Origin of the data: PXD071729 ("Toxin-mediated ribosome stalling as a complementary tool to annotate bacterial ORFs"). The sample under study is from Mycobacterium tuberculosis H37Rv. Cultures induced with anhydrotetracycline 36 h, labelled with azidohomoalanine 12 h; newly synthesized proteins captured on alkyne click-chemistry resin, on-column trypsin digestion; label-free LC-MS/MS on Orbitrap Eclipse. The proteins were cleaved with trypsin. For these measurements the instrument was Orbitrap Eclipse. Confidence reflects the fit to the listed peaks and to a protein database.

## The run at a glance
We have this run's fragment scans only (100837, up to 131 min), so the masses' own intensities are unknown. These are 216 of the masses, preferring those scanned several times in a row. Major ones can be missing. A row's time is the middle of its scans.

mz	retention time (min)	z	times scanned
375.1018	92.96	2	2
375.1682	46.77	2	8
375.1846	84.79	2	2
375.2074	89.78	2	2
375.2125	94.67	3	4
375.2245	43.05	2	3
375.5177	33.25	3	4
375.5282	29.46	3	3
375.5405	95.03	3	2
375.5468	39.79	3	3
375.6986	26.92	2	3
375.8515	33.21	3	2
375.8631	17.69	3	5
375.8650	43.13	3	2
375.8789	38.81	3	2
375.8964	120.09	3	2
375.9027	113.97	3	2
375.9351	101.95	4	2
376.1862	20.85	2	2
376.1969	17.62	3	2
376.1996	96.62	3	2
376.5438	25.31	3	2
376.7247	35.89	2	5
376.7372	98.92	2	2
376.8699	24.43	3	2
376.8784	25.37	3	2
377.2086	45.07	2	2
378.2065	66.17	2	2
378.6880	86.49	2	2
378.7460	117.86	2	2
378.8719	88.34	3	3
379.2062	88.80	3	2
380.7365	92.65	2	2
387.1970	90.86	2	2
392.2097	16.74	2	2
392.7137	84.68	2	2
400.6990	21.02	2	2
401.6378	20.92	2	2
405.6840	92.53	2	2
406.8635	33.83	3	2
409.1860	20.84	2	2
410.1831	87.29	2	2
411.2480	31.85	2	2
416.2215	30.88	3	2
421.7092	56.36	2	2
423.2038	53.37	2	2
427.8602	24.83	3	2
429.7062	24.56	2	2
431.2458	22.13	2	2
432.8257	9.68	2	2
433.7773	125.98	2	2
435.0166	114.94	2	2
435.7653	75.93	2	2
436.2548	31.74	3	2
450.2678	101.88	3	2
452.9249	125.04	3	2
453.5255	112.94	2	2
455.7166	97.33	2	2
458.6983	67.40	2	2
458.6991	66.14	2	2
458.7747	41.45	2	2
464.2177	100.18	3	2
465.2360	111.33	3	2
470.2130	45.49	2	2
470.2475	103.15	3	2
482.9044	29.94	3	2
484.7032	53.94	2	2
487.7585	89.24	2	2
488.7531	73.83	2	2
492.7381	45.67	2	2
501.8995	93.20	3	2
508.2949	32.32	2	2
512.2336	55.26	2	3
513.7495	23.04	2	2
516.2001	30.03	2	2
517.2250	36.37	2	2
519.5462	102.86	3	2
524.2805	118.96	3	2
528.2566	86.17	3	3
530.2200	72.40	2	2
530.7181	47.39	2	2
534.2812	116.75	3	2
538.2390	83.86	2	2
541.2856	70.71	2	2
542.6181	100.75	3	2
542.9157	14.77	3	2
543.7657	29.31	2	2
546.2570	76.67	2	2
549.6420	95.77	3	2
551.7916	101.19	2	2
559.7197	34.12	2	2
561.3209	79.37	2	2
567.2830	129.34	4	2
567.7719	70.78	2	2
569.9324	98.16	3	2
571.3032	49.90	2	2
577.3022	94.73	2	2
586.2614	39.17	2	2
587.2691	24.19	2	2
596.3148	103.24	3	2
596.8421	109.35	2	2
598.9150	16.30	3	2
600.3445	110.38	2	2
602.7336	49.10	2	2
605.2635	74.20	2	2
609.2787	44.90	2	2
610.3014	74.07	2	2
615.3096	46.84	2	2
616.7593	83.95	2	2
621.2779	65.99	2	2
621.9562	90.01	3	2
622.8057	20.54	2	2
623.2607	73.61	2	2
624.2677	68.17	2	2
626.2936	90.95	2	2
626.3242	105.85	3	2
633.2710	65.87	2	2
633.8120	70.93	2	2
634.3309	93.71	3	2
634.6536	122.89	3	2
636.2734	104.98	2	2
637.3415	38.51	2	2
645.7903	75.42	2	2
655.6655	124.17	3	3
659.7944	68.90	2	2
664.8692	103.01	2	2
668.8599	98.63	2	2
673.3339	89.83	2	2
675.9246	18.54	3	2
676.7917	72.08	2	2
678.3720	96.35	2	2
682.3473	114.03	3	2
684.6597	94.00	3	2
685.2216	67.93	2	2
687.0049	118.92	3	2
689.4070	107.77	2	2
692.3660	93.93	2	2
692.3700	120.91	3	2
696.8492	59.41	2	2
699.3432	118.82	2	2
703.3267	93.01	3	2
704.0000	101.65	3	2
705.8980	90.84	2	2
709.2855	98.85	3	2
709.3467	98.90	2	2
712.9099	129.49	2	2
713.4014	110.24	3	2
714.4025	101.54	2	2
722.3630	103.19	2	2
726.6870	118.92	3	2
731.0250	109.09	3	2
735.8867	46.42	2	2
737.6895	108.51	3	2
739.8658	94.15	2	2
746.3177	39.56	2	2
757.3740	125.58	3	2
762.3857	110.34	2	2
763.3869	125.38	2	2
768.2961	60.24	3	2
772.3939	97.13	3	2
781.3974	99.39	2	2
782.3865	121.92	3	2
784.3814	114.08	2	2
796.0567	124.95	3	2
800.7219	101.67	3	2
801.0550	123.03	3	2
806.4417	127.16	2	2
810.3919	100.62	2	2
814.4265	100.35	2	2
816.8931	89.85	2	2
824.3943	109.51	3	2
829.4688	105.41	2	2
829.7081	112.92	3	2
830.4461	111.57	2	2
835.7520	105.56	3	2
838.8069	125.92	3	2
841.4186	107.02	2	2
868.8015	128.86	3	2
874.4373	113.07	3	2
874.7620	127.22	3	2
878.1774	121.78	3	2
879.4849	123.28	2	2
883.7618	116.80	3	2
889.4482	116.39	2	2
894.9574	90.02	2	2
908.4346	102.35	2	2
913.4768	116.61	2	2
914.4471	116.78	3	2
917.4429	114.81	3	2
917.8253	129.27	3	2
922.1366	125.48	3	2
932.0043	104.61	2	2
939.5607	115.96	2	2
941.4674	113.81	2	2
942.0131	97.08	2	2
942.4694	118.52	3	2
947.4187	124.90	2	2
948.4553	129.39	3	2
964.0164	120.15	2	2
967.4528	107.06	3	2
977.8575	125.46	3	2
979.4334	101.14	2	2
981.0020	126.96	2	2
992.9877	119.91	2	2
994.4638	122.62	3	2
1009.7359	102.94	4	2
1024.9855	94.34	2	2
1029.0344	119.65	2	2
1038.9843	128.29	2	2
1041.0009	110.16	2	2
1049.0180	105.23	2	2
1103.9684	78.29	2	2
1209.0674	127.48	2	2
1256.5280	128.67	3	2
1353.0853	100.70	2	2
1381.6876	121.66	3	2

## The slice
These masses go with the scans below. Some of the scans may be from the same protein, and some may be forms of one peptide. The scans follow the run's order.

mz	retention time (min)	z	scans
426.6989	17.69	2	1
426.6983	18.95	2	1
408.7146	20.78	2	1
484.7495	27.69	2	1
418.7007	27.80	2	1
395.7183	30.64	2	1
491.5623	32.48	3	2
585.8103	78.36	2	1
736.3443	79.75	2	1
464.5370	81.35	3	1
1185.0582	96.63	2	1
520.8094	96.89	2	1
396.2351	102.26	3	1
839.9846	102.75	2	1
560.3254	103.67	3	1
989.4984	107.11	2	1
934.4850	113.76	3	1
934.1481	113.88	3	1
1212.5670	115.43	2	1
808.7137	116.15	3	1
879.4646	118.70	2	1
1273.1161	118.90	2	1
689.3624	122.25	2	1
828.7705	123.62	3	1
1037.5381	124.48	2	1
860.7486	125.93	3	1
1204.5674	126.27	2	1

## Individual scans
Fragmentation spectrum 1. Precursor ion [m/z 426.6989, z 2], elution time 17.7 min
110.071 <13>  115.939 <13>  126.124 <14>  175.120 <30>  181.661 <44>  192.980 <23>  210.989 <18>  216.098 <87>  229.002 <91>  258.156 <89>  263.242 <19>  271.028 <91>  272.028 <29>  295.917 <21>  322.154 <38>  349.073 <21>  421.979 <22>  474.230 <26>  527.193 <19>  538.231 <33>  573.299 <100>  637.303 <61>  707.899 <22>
Best candidate: SQVTDM(ox)R
Certainty: 99%
Source protein: ATP-dependent Clp protease proteolytic subunit 1 (clpP1, P9WPC5)
Ion assignments: 175.120 (y1); 322.154 (y2); 538.231 (y4); 637.303 (y5); 216.098 (b2); 258.156 (y2-CH4SO); 474.230 (y4-CH4SO); 573.299 (y5-CH4SO)

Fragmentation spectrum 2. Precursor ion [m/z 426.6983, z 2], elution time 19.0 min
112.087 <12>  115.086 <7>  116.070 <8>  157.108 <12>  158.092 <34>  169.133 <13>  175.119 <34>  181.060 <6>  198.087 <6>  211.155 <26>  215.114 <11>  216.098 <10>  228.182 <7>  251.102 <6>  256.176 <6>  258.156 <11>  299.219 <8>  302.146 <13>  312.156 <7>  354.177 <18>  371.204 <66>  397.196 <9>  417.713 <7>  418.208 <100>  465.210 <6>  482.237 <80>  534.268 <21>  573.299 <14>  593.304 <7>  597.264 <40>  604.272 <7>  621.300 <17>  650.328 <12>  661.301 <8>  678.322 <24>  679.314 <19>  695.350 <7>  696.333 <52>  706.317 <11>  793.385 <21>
Best candidate: SQVTDM(ox)R
Certainty: 90%
Source protein: ATP-dependent Clp protease proteolytic subunit 1 (clpP1, P9WPC5)
Ion assignments: 175.119 (y1); 216.098 (b2); 157.108 (y1-H2O); 158.092 (y1-NH3); 258.156 (y2-CH4SO); 573.299 (y5-CH4SO); 198.087 (b2-H2O); 112.087 (immonium R-NH3)
Probable second peptide in the scan: RVDYSGR (2+, m/z 426.72): 256.176 (b2); 371.204 (b3); 482.237 (y4); 534.268 (b4); 597.264 (y5); 621.300 (b5); 678.322 (b6); 696.333 (y6)

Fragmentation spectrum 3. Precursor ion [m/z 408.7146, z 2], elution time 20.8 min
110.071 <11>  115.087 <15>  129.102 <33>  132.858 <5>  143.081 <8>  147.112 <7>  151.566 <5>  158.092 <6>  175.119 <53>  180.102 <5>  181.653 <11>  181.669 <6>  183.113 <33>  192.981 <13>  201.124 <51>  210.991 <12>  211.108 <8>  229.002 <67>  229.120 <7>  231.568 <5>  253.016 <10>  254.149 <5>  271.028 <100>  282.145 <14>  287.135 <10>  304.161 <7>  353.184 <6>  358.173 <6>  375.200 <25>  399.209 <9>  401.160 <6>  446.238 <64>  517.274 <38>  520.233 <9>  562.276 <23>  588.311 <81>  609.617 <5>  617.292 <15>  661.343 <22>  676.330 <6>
Best candidate: EVAAAAER
Certainty: 99%
Source protein: Uncharacterized protein Rv1318c (Rv1318c, P9WQ33) (or a close relative)
Ion assignments: 175.119 (y1); 304.161 (y2); 375.200 (y3); 446.238 (y4); 517.274 (y5); 588.311 (y6); 229.120 (b2); 158.092 (y1-NH3); 287.135 (y2-NH3); 358.173 (y3-NH3); 211.108 (b2-H2O); 282.145 (b3-H2O); 353.184 (b4-H2O); 201.124 (a2); 115.087 (int AA-CO); 143.081 (int AA)

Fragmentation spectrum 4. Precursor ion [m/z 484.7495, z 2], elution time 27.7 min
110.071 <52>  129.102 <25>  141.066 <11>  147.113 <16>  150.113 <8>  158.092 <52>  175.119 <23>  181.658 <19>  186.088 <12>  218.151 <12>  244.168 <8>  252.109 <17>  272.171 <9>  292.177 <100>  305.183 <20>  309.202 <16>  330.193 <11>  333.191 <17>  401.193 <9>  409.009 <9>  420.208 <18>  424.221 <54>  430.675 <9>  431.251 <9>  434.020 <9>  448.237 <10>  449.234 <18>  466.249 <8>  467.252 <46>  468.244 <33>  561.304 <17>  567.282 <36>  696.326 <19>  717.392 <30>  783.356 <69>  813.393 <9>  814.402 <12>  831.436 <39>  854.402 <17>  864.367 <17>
Best candidate: HNGVLDSAR
Certainty: 99%
Source protein: Endolytic murein transglycosylase (mltG, I6XEK6)
Ion assignments: 175.119 (y1); 333.191 (y3); 561.304 (y5); 717.392 (y7); 831.436 (y8); 252.109 (b2); 158.092 (y1-NH3); 814.402 (y8-NH3); 110.071 (immonium H)
Probable second peptide in the scan: NASEFDSAK (2+, m/z 484.72): 147.113 (y1); 186.088 (b2); 218.151 (y2); 305.183 (y3); 420.208 (y4); 567.282 (y5); 696.326 (y6); 783.356 (y7)

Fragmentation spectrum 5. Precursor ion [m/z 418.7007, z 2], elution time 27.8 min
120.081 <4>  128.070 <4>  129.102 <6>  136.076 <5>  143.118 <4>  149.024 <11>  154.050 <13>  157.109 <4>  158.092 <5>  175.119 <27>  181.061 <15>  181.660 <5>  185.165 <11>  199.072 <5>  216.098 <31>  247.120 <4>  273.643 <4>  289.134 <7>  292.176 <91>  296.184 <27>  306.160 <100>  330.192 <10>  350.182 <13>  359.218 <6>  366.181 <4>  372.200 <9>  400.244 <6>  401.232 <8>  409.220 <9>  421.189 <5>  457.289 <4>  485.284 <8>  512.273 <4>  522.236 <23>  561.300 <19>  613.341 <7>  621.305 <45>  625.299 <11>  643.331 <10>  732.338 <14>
Relative to scan 1, this peptide measures about 16.00 Da lighter. Shared peaks include that scan's b2 and y1. Shifted by that mass: scan 1's y2 to 306.160, y4 to 522.236, y5 to 621.305.
Best candidate: SQVTDMR
Certainty: 99%
Source protein: ATP-dependent Clp protease proteolytic subunit 1 (clpP1, P9WPC5)
Ion assignments: 175.119 (y1); 306.160 (y2); 421.189 (y3); 522.236 (y4); 621.305 (y5); 216.098 (b2); 157.109 (y1-H2O); 158.092 (y1-NH3); 289.134 (y2-NH3); 732.338 (y6-NH3); 366.181 (y6-H2O^2); 199.072 (b2-NH3)

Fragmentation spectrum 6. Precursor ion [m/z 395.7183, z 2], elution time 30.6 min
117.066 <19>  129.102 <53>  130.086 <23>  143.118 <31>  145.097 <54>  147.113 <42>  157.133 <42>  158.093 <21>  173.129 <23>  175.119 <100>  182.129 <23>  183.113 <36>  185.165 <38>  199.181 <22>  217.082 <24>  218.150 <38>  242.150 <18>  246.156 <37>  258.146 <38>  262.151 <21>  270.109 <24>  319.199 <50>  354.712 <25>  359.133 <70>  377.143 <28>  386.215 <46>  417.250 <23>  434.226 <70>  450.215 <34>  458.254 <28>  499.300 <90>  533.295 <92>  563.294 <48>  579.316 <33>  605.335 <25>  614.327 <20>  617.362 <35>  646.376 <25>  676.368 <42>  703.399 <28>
Best candidate: SGLVDTAK
Certainty: 99%
Source protein: Endolytic murein transglycosylase (mltG, I6XEK6)
Ion assignments: 147.113 (y1); 218.150 (y2); 319.199 (y3); 434.226 (y4); 533.295 (y5); 646.376 (y6); 703.399 (y7); 258.146 (b3); 129.102 (y1-H2O); 130.086 (y1-NH3); 117.066 (a2)

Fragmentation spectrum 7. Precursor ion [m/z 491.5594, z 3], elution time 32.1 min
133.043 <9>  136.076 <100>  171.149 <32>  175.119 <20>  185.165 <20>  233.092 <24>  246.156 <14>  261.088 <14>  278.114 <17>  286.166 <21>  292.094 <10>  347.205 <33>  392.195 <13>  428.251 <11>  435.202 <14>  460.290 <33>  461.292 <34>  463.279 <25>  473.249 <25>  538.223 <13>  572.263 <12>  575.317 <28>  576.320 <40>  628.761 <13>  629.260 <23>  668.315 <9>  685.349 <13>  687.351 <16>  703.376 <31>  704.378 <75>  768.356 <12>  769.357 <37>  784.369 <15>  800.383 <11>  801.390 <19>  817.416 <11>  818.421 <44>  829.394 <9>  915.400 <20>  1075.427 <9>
Best candidate: VVQAC(cam)N(deam)DLHC(cam)AGK
Certainty: 99%
Source protein: Fructose-bisphosphate aldolase (fba, P9WQA3)
Ion assignments: 435.202 (y4); 572.263 (y5); 685.349 (y6); 800.383 (y7); 915.400 (y8); 1075.427 (y9); 538.223 (y9^2); 668.315 (y6-NH3); 628.761 (y11-H2O^2); 629.260 (y11-NH3^2); 171.149 (a2); 133.043 (immonium C(cam))

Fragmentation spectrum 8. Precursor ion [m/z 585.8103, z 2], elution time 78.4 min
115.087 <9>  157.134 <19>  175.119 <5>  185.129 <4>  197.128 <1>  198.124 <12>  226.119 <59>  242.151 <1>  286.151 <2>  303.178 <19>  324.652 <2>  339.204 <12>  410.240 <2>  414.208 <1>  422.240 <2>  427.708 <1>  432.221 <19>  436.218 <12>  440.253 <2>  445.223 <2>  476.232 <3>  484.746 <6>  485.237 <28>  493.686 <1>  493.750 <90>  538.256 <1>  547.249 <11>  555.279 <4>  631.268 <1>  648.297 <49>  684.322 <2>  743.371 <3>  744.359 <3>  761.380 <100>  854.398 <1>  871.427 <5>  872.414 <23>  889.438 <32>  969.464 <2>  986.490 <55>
Best candidate: ALPQLTDEQR
Certainty: 99%
Source protein: Integration host factor (mihF, P71658)
Ion assignments: 175.119 (y1); 303.178 (y2); 432.221 (y3); 547.249 (y4); 648.297 (y5); 324.652 (y5^2); 761.380 (y6); 889.438 (y7); 445.223 (y7^2); 986.490 (y8); 493.750 (y8^2); 185.129 (b2); 410.240 (b4); 286.151 (y2-NH3); 414.208 (y3-H2O); 631.268 (y5-NH3); 743.371 (y6-H2O); 744.359 (y6-NH3); 871.427 (y7-H2O); 872.414 (y7-NH3); 436.218 (y7-H2O^2); 969.464 (y8-NH3); 484.746 (y8-H2O^2); 485.237 (y8-NH3^2); 157.134 (a2); 198.124 (int PQ-CO); 226.119 (int PQ); 242.151 (int QL); 339.204 (int LPQ); 440.253 (int PQLT); 555.279 (int PQLTD); 684.322 (int PQLTDE)

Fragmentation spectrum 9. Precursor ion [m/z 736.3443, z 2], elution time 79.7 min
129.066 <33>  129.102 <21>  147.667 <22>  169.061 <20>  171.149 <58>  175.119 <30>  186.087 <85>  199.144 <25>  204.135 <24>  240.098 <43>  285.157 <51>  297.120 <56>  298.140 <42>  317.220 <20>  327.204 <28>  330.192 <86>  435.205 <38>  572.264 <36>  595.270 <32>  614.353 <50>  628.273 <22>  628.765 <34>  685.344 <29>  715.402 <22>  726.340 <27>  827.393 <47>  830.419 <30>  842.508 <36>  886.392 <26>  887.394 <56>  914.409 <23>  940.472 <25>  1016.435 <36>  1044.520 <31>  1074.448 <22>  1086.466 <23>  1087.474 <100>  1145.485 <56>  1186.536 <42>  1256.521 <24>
Against scan 7, the neutral mass is about 0.98 Da lighter. Recurring here: scan 7's y4, y5 and y6. Shifted by that mass: that scan's y8 to 914.409, y9 to 1074.448.
Best candidate: VVQAC(cam)NDLHC(cam)AGK
Certainty: 99%
Source protein: Fructose-bisphosphate aldolase (fba, P9WQA3)
Ion assignments: 204.135 (y2); 435.205 (y4); 572.264 (y5); 685.344 (y6); 914.409 (y8); 1074.448 (y9); 1145.485 (y10); 199.144 (b2); 327.204 (b3); 129.102 (y1-H2O); 1256.521 (y11-NH3); 628.273 (y11-H2O^2); 628.765 (y11-NH3^2); 171.149 (a2)
Probable second peptide in the scan: ANVVAEGAYPYC(cam)R (2+, m/z 735.35): 175.119 (y1); 186.087 (b2); 285.157 (b3); 595.270 (y4); 886.392 (y7); 1086.466 (y9)

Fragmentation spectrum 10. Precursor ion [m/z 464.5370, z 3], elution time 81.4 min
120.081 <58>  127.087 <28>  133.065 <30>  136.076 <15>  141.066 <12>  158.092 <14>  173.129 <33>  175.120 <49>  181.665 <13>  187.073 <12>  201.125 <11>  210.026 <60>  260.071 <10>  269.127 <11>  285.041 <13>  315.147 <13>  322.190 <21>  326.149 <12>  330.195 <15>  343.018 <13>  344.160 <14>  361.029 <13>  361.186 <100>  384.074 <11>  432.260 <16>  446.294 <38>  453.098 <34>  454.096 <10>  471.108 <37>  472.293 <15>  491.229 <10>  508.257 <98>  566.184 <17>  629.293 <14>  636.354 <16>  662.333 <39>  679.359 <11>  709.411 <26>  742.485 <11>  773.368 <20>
Best candidate: no reliable match

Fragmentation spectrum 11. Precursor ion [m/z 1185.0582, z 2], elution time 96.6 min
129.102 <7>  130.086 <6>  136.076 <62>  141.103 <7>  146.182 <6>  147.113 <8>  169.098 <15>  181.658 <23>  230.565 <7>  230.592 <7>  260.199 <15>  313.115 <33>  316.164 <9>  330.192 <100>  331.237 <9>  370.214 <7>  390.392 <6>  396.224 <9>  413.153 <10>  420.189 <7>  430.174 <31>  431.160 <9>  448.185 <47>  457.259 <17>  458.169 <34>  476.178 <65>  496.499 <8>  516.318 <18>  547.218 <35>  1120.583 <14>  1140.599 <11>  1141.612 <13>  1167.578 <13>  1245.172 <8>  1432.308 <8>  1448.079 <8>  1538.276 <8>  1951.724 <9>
Best candidate: (pyro)-QNSYAFPAINC(cam)TSSETVNAAIK
Certainty: 90%
Source protein: Fructose-bisphosphate aldolase (fba, P9WQA3)
Ion assignments: 147.113 (y1); 260.199 (y2); 331.237 (y3); 516.318 (y5); 1120.583 (y11); 313.115 (b3); 476.178 (b4); 547.218 (b5); 129.102 (y1-H2O); 130.086 (y1-NH3); 458.169 (b4-H2O); 448.185 (a4); 141.103 (int PA-CO); 169.098 (int PA); 396.224 (int PAIN); 136.076 (immonium Y)

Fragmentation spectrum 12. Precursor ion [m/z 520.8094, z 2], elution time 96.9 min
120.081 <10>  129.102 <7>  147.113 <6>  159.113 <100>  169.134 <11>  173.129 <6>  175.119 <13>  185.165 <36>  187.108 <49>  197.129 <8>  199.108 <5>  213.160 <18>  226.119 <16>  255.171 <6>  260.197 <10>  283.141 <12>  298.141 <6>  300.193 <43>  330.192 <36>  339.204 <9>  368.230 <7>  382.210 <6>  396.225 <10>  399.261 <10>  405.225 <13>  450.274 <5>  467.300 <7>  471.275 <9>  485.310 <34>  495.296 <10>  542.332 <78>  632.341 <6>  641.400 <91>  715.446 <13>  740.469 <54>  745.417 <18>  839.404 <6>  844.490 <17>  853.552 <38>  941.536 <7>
Best candidate: VPVLESLQR
Certainty: 80%
Other contenders: none of these (20%)
Ion assignments: 175.119 (y1); 632.341 (y5); 745.417 (y6); 844.490 (y7); 941.536 (y8); 471.275 (y8^2); 197.129 (b2); 169.134 (a2)
Probable second peptide in the scan: SVIVVGPQLK (2+, m/z 520.33): 147.113 (y1); 187.108 (b2); 260.197 (y2); 300.193 (b3); 399.261 (b4); 485.310 (y4); 542.332 (y5); 641.400 (y6); 740.469 (y7); 853.552 (y8)

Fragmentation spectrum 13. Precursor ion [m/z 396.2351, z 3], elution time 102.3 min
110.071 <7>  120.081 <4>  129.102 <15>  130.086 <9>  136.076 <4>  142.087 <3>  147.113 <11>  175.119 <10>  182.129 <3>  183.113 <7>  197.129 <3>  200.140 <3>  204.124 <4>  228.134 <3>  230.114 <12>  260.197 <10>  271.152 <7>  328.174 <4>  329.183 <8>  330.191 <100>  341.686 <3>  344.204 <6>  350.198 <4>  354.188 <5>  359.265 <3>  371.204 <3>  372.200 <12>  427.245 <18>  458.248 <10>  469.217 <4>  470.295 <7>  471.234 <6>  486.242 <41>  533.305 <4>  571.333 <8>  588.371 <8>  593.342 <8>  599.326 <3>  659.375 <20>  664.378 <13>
Best candidate: RGGTNLTQVLK
Certainty: 99%
Source protein: Integration host factor (mihF, P71658)
Ion assignments: 147.113 (y1); 260.197 (y2); 359.265 (y3); 588.371 (y5); 271.152 (b3); 372.200 (b4); 486.242 (b5); 599.326 (b6); 129.102 (y1-H2O); 130.086 (y1-NH3); 470.295 (y4-NH3); 354.188 (b4-H2O); 469.217 (b5-NH3); 341.686 (b7-H2O^2); 344.204 (a4); 458.248 (a5); 571.333 (a6); 329.183 (int TNL)

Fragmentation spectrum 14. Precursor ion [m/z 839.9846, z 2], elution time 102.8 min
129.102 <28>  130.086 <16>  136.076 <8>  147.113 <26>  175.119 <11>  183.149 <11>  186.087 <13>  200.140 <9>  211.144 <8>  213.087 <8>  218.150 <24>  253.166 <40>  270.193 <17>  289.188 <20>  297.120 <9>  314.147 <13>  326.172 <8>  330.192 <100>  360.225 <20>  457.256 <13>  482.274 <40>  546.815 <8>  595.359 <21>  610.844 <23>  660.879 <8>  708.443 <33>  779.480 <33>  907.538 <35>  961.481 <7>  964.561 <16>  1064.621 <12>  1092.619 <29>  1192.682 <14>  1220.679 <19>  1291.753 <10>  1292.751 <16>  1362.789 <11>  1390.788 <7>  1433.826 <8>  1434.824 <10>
Best candidate: LRPDILAQGQQVAAAK
Certainty: 99%
Source protein: Fructose-bisphosphate aldolase (fba, P9WQA3)
Ion assignments: 147.113 (y1); 218.150 (y2); 289.188 (y3); 360.225 (y4); 270.193 (b2); 482.274 (b4); 595.359 (b5); 708.443 (b6); 779.480 (b7); 907.538 (b8); 964.561 (b9); 1092.619 (b10); 546.815 (b10^2); 1220.679 (b11); 610.844 (b11^2); 1390.788 (b13); 129.102 (y1-H2O); 130.086 (y1-NH3); 200.140 (y2-H2O); 253.166 (b2-NH3); 1064.621 (a10); 1192.682 (a11); 1362.789 (a13); 186.087 (int QG); 213.087 (int PD); 314.147 (int QGQ); 326.172 (int PDI)

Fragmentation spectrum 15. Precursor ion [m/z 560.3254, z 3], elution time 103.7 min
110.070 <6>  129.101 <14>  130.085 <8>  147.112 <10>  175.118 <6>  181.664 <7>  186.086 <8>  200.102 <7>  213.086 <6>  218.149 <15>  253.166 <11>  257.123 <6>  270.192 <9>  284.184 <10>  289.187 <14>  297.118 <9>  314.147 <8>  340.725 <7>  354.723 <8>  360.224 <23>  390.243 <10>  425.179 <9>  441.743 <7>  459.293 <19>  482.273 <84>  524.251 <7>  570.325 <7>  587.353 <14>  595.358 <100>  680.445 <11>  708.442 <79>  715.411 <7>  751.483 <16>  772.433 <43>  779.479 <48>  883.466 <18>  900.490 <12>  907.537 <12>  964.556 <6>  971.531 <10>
Same neutral mass as scan 14, in a different charge state. Shared peaks include scan 14's b6, b7, b8, b9, y1, y2, y3 and y4.
Best candidate: LRPDILAQGQQVAAAK
Certainty: 99%
Source protein: Fructose-bisphosphate aldolase (fba, P9WQA3)
Ion assignments: 147.112 (y1); 218.149 (y2); 289.187 (y3); 360.224 (y4); 459.293 (y5); 587.353 (y6); 715.411 (y7); 772.433 (y8); 900.490 (y9); 971.531 (y10); 270.192 (b2); 482.273 (b4); 595.358 (b5); 708.442 (b6); 354.723 (b6^2); 779.479 (b7); 390.243 (b7^2); 907.537 (b8); 964.556 (b9); 129.101 (y1-H2O); 130.085 (y1-NH3); 570.325 (y6-NH3); 883.466 (y9-NH3); 253.166 (b2-NH3); 175.118 (b3-H2O^2); 680.445 (a6); 751.483 (a7); 186.086 (int QG); 200.102 (int AQ); 213.086 (int PD); 257.123 (int QQ); 314.147 (int QGQ)

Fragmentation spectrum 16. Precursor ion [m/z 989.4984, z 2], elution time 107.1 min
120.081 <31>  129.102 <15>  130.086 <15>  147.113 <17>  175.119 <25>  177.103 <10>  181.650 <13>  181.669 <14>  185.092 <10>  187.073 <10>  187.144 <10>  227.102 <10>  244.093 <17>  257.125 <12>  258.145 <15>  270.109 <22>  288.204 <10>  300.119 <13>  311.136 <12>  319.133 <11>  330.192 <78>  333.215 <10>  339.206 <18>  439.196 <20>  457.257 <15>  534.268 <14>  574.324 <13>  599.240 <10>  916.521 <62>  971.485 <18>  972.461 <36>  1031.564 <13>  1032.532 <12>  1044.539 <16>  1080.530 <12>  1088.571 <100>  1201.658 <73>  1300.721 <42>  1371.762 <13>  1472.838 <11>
Best candidate: GEGFDTAVIGDGTQALTAVR
Certainty: 90%
Source protein: DNA-binding response regulator MtrA (mtrA, P9WGM7)
Ion assignments: 175.119 (y1); 916.521 (y9); 1031.564 (y10); 1088.571 (y11); 1201.658 (y12); 1300.721 (y13); 1371.762 (y14); 187.073 (b2); 244.093 (b3); 120.081 (immonium F)

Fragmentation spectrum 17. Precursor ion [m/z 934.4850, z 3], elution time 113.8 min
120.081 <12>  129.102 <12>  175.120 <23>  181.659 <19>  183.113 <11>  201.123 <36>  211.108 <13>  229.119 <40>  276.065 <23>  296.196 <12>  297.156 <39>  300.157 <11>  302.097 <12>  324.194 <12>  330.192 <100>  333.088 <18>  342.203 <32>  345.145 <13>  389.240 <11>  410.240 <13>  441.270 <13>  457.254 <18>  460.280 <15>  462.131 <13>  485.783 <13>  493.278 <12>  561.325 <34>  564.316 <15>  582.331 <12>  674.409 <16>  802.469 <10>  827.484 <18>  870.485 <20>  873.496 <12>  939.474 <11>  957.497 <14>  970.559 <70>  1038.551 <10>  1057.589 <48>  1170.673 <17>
Best candidate: EVIVATGADTVIC(cam)DGELSPAQLTALEK as its M+1 isotope
Certainty: 99%
Source protein: GTPase HflX (hflX, O33230)
Ion assignments: 389.240 (y3); 460.280 (y4); 561.325 (y5); 674.409 (y6); 802.469 (y7); 970.559 (y9); 485.783 (y9^2); 1057.589 (y10); 1170.673 (y11); 229.119 (b2); 342.203 (b3); 441.270 (b4); 957.497 (b10); 129.102 (y1-H2O); 211.108 (b2-H2O); 324.194 (b3-H2O); 939.474 (b10-H2O); 1038.551 (b11-H2O); 201.123 (a2); 276.065 (int C(cam)D); 297.156 (int PAQ); 300.157 (int GEL); 302.097 (int DGE); 333.088 (int C(cam)DG); 410.240 (int PAQL); 462.131 (int C(cam)DGE)

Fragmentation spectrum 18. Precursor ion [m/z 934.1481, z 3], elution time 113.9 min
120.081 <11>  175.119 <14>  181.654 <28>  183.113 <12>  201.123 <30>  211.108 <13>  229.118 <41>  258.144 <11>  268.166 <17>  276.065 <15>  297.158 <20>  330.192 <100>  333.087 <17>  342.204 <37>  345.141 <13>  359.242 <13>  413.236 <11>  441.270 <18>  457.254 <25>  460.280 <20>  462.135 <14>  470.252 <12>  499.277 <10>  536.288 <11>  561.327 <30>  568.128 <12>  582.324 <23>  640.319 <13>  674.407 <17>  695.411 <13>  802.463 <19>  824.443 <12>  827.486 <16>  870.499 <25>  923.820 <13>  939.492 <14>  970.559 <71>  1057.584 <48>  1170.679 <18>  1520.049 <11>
Best candidate: EVIVATGADTVIC(cam)DGELSPAQLTALEK
Certainty: 90%
Source protein: GTPase HflX (hflX, O33230)
Ion assignments: 460.280 (y4); 561.327 (y5); 674.407 (y6); 802.463 (y7); 970.559 (y9); 1057.584 (y10); 1170.679 (y11); 229.118 (b2); 342.204 (b3); 441.270 (b4); 258.144 (y2-H2O); 211.108 (b2-H2O); 939.492 (b10-H2O); 201.123 (a2); 276.065 (int C(cam)D); 297.158 (int PAQ); 333.087 (int C(cam)DG); 345.141 (int TGAD); 582.324 (int PAQLTA)

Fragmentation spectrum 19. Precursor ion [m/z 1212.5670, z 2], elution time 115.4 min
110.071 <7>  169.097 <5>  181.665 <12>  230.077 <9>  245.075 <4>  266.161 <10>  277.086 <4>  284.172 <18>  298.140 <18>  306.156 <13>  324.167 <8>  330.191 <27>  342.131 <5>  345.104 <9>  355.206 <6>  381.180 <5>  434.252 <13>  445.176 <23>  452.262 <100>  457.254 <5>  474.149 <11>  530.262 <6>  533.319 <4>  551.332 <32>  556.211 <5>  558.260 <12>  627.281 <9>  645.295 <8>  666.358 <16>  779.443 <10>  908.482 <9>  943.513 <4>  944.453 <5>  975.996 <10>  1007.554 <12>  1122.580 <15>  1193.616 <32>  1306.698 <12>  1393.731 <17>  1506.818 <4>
Best candidate: NDDEPAEM(ox)LSIADVEIDVPAHK
Certainty: 99%
Source protein: DNA-binding response regulator MtrA (mtrA, P9WGM7)
Ion assignments: 284.172 (y2); 355.206 (y3); 452.262 (y4); 551.332 (y5); 666.358 (y6); 779.443 (y7); 908.482 (y8); 1007.554 (y9); 1122.580 (y10); 1193.616 (y11); 1306.698 (y12); 1393.731 (y13); 1506.818 (y14); 975.996 (y18^2); 230.077 (b2); 345.104 (b3); 474.149 (b4); 266.161 (y2-H2O); 434.252 (y4-H2O); 169.097 (int PA); 245.075 (int DE); 277.086 (int EM(ox)); 298.140 (int EPA); 306.156 (int PAH); 342.131 (int DEP); 445.176 (int PAEM(ox)); 558.260 (int PAEM(ox)L); 645.295 (int PAEM(ox)LS); 110.071 (immonium H)

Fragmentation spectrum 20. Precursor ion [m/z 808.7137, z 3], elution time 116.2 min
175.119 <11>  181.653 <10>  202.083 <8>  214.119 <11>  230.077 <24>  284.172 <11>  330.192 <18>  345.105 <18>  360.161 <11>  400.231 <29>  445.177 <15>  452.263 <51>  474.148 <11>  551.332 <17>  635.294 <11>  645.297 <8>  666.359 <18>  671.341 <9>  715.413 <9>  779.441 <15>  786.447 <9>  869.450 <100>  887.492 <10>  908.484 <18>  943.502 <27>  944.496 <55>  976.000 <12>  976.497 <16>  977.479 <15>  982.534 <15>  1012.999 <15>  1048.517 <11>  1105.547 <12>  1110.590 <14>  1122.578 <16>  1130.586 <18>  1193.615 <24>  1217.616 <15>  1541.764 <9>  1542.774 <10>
Same neutral mass as scan 19, at another charge. The peaks in common include scan 19's y4, y5, y6, y7, y8, y10, y11 and y18^2.
Best candidate: NDDEPAEM(ox)LSIADVEIDVPAHK
Certainty: 99%
Source protein: DNA-binding response regulator MtrA (mtrA, P9WGM7)
Ion assignments: 284.172 (y2); 452.263 (y4); 551.332 (y5); 666.359 (y6); 779.441 (y7); 908.484 (y8); 1122.578 (y10); 1193.615 (y11); 976.000 (y18^2); 230.077 (b2); 345.105 (b3); 474.148 (b4); 1105.547 (y10-NH3); 202.083 (a2); 445.177 (int PAEM(ox)); 645.297 (int PAEM(ox)LS); 976.497 (y18^2+i)
Probable second peptide in the scan: MLDFGALPPEINSGR (2+, m/z 808.91): 175.119 (y1); 360.161 (b3); 869.450 (y8); 982.534 (y9); 1110.590 (y11)

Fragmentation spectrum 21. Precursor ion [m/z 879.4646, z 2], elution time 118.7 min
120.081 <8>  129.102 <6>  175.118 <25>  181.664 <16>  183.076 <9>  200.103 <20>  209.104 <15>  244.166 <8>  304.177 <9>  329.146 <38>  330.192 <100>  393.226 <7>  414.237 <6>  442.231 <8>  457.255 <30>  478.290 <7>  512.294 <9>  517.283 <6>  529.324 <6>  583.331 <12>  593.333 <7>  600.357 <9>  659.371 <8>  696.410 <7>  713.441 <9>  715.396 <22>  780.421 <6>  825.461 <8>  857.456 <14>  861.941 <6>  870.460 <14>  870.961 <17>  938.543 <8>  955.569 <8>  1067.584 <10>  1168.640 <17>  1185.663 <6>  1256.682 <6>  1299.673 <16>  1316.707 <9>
Best candidate: AQEIMTELEIAPTRR
Certainty: 99%
Source protein: Integration host factor (mihF, P71658)
Ion assignments: 175.118 (y1); 529.324 (y4); 600.357 (y5); 713.441 (y6); 955.569 (y8); 478.290 (y8^2); 1185.663 (y10); 593.333 (y10^2); 1316.707 (y11); 715.396 (y12^2); 200.103 (b2); 329.146 (b3); 442.231 (b4); 512.294 (y4-NH3); 583.331 (y5-NH3); 696.410 (y6-NH3); 825.461 (y7-NH3); 938.543 (y8-NH3); 1067.584 (y9-NH3); 1168.640 (y10-NH3); 1299.673 (y11-NH3); 183.076 (b2-NH3); 414.237 (a4); 870.460 (prec-H2O^2); 870.961 (prec-NH3^2)

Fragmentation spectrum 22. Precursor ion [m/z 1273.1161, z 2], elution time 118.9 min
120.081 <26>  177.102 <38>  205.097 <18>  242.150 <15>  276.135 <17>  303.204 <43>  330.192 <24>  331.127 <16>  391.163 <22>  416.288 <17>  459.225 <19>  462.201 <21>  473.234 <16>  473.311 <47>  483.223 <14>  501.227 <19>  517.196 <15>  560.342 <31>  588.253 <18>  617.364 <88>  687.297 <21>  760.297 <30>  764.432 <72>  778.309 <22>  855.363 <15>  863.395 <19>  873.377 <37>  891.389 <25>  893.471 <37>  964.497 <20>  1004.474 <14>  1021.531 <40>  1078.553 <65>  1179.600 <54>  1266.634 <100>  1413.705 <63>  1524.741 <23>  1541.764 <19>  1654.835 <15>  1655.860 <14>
Best candidate: GFADAGSDGIIQFSTGGAEFGSGLGVK
Certainty: 99%
Source protein: Fructose-bisphosphate aldolase (fba, P9WQA3)
Ion assignments: 303.204 (y3); 416.288 (y4); 473.311 (y5); 560.342 (y6); 617.364 (y7); 764.432 (y8); 893.471 (y9); 1021.531 (y11); 1078.553 (y12); 1179.600 (y13); 1266.634 (y14); 1413.705 (y15); 1541.764 (y16); 1654.835 (y17); 205.097 (b2); 276.135 (b3); 391.163 (b4); 462.201 (b5); 778.309 (b9); 891.389 (b10); 1004.474 (b11); 1524.741 (y16-NH3); 760.297 (b9-H2O); 873.377 (b10-H2O); 177.102 (a2); 863.395 (a10); 242.150 (int IQ); 331.127 (int DAGS); 120.081 (immonium F)

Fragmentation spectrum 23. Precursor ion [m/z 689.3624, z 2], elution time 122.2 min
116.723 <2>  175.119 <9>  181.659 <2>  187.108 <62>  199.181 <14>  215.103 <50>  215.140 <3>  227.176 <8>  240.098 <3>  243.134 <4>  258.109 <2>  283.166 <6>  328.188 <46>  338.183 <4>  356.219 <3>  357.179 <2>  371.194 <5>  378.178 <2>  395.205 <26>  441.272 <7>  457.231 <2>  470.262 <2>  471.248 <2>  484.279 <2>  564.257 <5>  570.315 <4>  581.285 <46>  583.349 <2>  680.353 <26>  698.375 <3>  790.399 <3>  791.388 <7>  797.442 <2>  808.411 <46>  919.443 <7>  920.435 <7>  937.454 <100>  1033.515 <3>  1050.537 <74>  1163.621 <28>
Best candidate: DVLLEQVWGYR
Certainty: 99%
Source protein: DNA-binding response regulator MtrA (mtrA, P9WGM7)
Ion assignments: 175.119 (y1); 338.183 (y2); 395.205 (y3); 581.285 (y4); 680.353 (y5); 808.411 (y6); 937.454 (y7); 1050.537 (y8); 1163.621 (y9); 215.103 (b2); 328.188 (b3); 441.272 (b4); 570.315 (b5); 698.375 (b6); 797.442 (b7); 378.178 (y3-NH3); 564.257 (y4-NH3); 791.388 (y6-NH3); 919.443 (y7-H2O); 920.435 (y7-NH3); 1033.515 (y8-NH3); 187.108 (a2); 199.181 (int LL-CO); 215.140 (int LE-CO); 227.176 (int LL); 240.098 (int EQ-H2O); 243.134 (int LE); 258.109 (int EQ); 356.219 (int LLE); 357.179 (int EQV); 371.194 (int LEQ); 470.262 (int LEQV); 484.279 (int LLEQ)

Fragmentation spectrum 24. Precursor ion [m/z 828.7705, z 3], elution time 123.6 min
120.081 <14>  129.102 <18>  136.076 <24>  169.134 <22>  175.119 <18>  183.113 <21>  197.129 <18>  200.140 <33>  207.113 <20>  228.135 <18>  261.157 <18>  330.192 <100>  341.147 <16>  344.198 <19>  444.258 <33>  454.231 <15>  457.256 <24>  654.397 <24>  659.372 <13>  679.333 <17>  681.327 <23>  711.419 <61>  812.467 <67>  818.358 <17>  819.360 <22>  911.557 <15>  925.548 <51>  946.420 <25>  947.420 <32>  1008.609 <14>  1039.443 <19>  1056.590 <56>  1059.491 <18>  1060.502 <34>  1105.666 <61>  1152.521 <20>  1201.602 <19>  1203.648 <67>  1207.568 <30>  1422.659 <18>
Best candidate: QVISEVIADHDGDPPPELLVVNK
Certainty: 60%
Other contenders: none of these (40%)
Source protein: GTPase HflX (hflX, O33230), if the peptide is right
Ion assignments: 261.157 (y2); 911.557 (y8); 1008.609 (y9); 1105.666 (y10); 228.135 (b2); 129.102 (y1-H2O); 681.327 (b13-H2O^2); 200.140 (a2)

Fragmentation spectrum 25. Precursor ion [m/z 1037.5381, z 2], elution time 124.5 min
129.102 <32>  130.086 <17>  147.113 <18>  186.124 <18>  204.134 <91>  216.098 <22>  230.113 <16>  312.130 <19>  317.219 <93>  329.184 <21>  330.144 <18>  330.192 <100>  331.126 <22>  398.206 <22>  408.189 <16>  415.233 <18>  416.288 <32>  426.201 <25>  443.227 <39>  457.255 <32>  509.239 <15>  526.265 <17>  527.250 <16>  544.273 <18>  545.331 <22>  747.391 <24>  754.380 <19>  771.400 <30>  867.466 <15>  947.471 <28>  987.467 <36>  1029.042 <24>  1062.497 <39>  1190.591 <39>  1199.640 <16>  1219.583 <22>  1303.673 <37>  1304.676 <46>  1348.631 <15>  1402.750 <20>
Best candidate: GGTNLTQVLKDAESDEVLGK
Certainty: 99%
Source protein: Integration host factor (mihF, P71658)
Ion assignments: 147.113 (y1); 204.134 (y2); 317.219 (y3); 416.288 (y4); 545.331 (y5); 747.391 (y7); 947.471 (y9); 1062.497 (y10); 1190.591 (y11); 1303.673 (y12); 1402.750 (y13); 216.098 (b3); 330.144 (b4); 443.227 (b5); 544.273 (b6); 771.400 (b8); 129.102 (y1-H2O); 130.086 (y1-NH3); 186.124 (y2-H2O); 312.130 (b4-H2O); 426.201 (b5-NH3); 526.265 (b6-H2O); 527.250 (b6-NH3); 754.380 (b8-NH3); 867.466 (b9-NH3); 415.233 (a5); 230.113 (int TQ); 329.184 (int TNL); 1304.676 (y12+i)

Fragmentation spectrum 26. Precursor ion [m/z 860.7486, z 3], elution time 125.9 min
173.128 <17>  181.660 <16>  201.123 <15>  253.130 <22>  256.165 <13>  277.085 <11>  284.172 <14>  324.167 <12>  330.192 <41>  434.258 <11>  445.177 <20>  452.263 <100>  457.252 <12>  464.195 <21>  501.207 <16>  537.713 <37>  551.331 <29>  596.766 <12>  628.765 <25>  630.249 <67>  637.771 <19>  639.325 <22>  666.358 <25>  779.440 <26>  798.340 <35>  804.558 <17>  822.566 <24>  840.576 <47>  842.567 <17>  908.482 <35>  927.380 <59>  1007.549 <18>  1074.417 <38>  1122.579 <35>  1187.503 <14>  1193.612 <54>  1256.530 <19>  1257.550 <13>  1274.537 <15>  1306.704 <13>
Against scan 19, the neutral mass is about 156.10 Da heavier. The peaks in common include that scan's y5, y6, y7, y8, y9, y10, y11 and y12. Shifted by that mass: scan 19's b3 to 501.207 (b4 here), b4 to 630.249 (b5 here).
Best candidate: RNDDEPAEM(ox)LSIADVEIDVPAHK
Certainty: 99%
Source protein: DNA-binding response regulator MtrA (mtrA, P9WGM7)
Ion assignments: 284.172 (y2); 452.263 (y4); 551.331 (y5); 666.358 (y6); 779.440 (y7); 908.482 (y8); 1007.549 (y9); 1122.579 (y10); 1193.612 (y11); 1306.704 (y12); 501.207 (b4); 630.249 (b5); 798.340 (b7); 927.380 (b8); 464.195 (b8^2); 1074.417 (b9); 537.713 (b9^2); 1187.503 (b10); 1274.537 (b11); 637.771 (b11^2); 1256.530 (b11-H2O); 628.765 (b11-H2O^2); 173.128 (int LS-CO); 201.123 (int LS); 277.085 (int EM(ox)); 445.177 (int PAEM(ox))

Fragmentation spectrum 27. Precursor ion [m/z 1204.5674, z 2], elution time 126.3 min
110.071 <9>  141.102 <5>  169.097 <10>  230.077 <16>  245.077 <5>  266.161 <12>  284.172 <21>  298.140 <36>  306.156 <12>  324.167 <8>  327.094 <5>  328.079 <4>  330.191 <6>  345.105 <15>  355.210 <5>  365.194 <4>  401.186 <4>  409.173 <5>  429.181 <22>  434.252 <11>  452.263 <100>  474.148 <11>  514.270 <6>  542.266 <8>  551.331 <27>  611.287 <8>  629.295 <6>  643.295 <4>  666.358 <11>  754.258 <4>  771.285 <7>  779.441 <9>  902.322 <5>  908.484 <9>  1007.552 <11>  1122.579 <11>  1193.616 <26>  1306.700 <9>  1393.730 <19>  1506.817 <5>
Relative to scan 20, this peptide measures about 16.00 Da lighter. The peaks in common include that scan's y2, y4, y5, y6, y7, y8, y10 and y11.
Best candidate: NDDEPAEMLSIADVEIDVPAHK
Certainty: 99%
Source protein: DNA-binding response regulator MtrA (mtrA, P9WGM7)
Ion assignments: 284.172 (y2); 355.210 (y3); 452.263 (y4); 551.331 (y5); 666.358 (y6); 779.441 (y7); 908.484 (y8); 1007.552 (y9); 1122.579 (y10); 1193.616 (y11); 1306.700 (y12); 1393.730 (y13); 1506.817 (y14); 230.077 (b2); 345.105 (b3); 474.148 (b4); 771.285 (b7); 902.322 (b8); 266.161 (y2-H2O); 434.252 (y4-H2O); 327.094 (b3-H2O); 328.079 (b3-NH3); 754.258 (b7-NH3); 141.102 (int PA-CO); 169.097 (int PA); 245.077 (int DE); 298.140 (int EPA); 306.156 (int PAH); 429.181 (int PAEM); 542.266 (int PAEML); 629.295 (int PAEMLS); 110.071 (immonium H)

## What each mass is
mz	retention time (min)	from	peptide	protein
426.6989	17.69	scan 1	SQVTDM(ox)R	clpP1
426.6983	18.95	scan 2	SQVTDM(ox)R	clpP1
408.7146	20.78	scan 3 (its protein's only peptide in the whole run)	EVAAAAER	Rv1318c (or a close relative) (rests on one peptide)
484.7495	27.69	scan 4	HNGVLDSAR	mltG
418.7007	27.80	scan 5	SQVTDMR	clpP1
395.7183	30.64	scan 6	SGLVDTAK	mltG
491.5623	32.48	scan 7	VVQAC(cam)N(deam)DLHC(cam)AGK	fba
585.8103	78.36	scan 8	ALPQLTDEQR	mihF
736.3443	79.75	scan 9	VVQAC(cam)NDLHC(cam)AGK	fba
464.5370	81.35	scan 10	unassigned	-
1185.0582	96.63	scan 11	(pyro)-QNSYAFPAINC(cam)TSSETVNAAIK	fba
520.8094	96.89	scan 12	VPVLESLQR (uncertain)	-
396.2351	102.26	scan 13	RGGTNLTQVLK	mihF
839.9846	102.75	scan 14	LRPDILAQGQQVAAAK	fba
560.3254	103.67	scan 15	LRPDILAQGQQVAAAK	fba
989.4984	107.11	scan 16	GEGFDTAVIGDGTQALTAVR	mtrA
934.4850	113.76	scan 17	EVIVATGADTVIC(cam)DGELSPAQLTALEK as its M+1 isotope	hflX
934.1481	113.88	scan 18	EVIVATGADTVIC(cam)DGELSPAQLTALEK	hflX
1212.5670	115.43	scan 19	NDDEPAEM(ox)LSIADVEIDVPAHK	mtrA
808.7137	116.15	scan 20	NDDEPAEM(ox)LSIADVEIDVPAHK	mtrA
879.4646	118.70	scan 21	AQEIMTELEIAPTRR	mihF
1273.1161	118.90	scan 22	GFADAGSDGIIQFSTGGAEFGSGLGVK	fba
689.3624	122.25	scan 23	DVLLEQVWGYR	mtrA
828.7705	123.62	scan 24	QVISEVIADHDGDPPPELLVVNK (uncertain)	hflX, if the peptide is right
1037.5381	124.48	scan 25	GGTNLTQVLKDAESDEVLGK	mihF
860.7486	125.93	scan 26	RNDDEPAEM(ox)LSIADVEIDVPAHK	mtrA
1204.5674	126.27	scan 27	NDDEPAEMLSIADVEIDVPAHK	mtrA

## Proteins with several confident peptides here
- Scans 4 and 6: 2 peptides of Endolytic murein transglycosylase (mltG, I6XEK6). These scans cover residues 270-277 and 409-417 of its 417 residues.
- Scans 7, 9, 11, 14, 15 and 22: 4 peptides of Fructose-bisphosphate aldolase (fba, P9WQA3). These scans cover residues 18-66, 222-237 and 328-340 of its 344 residues.
- Scans 8, 13, 21 and 25: 4 peptides of Integration host factor (mihF, P71658). These scans cover residues 2-11, 34-54 and 72-86 of its 105 residues.
- Scans 16, 19, 20, 23, 26 and 27: 4 peptides of DNA-binding response regulator MtrA (mtrA, P9WGM7). These scans cover residues 27-46, 122-144 and 176-186 of its 228 residues.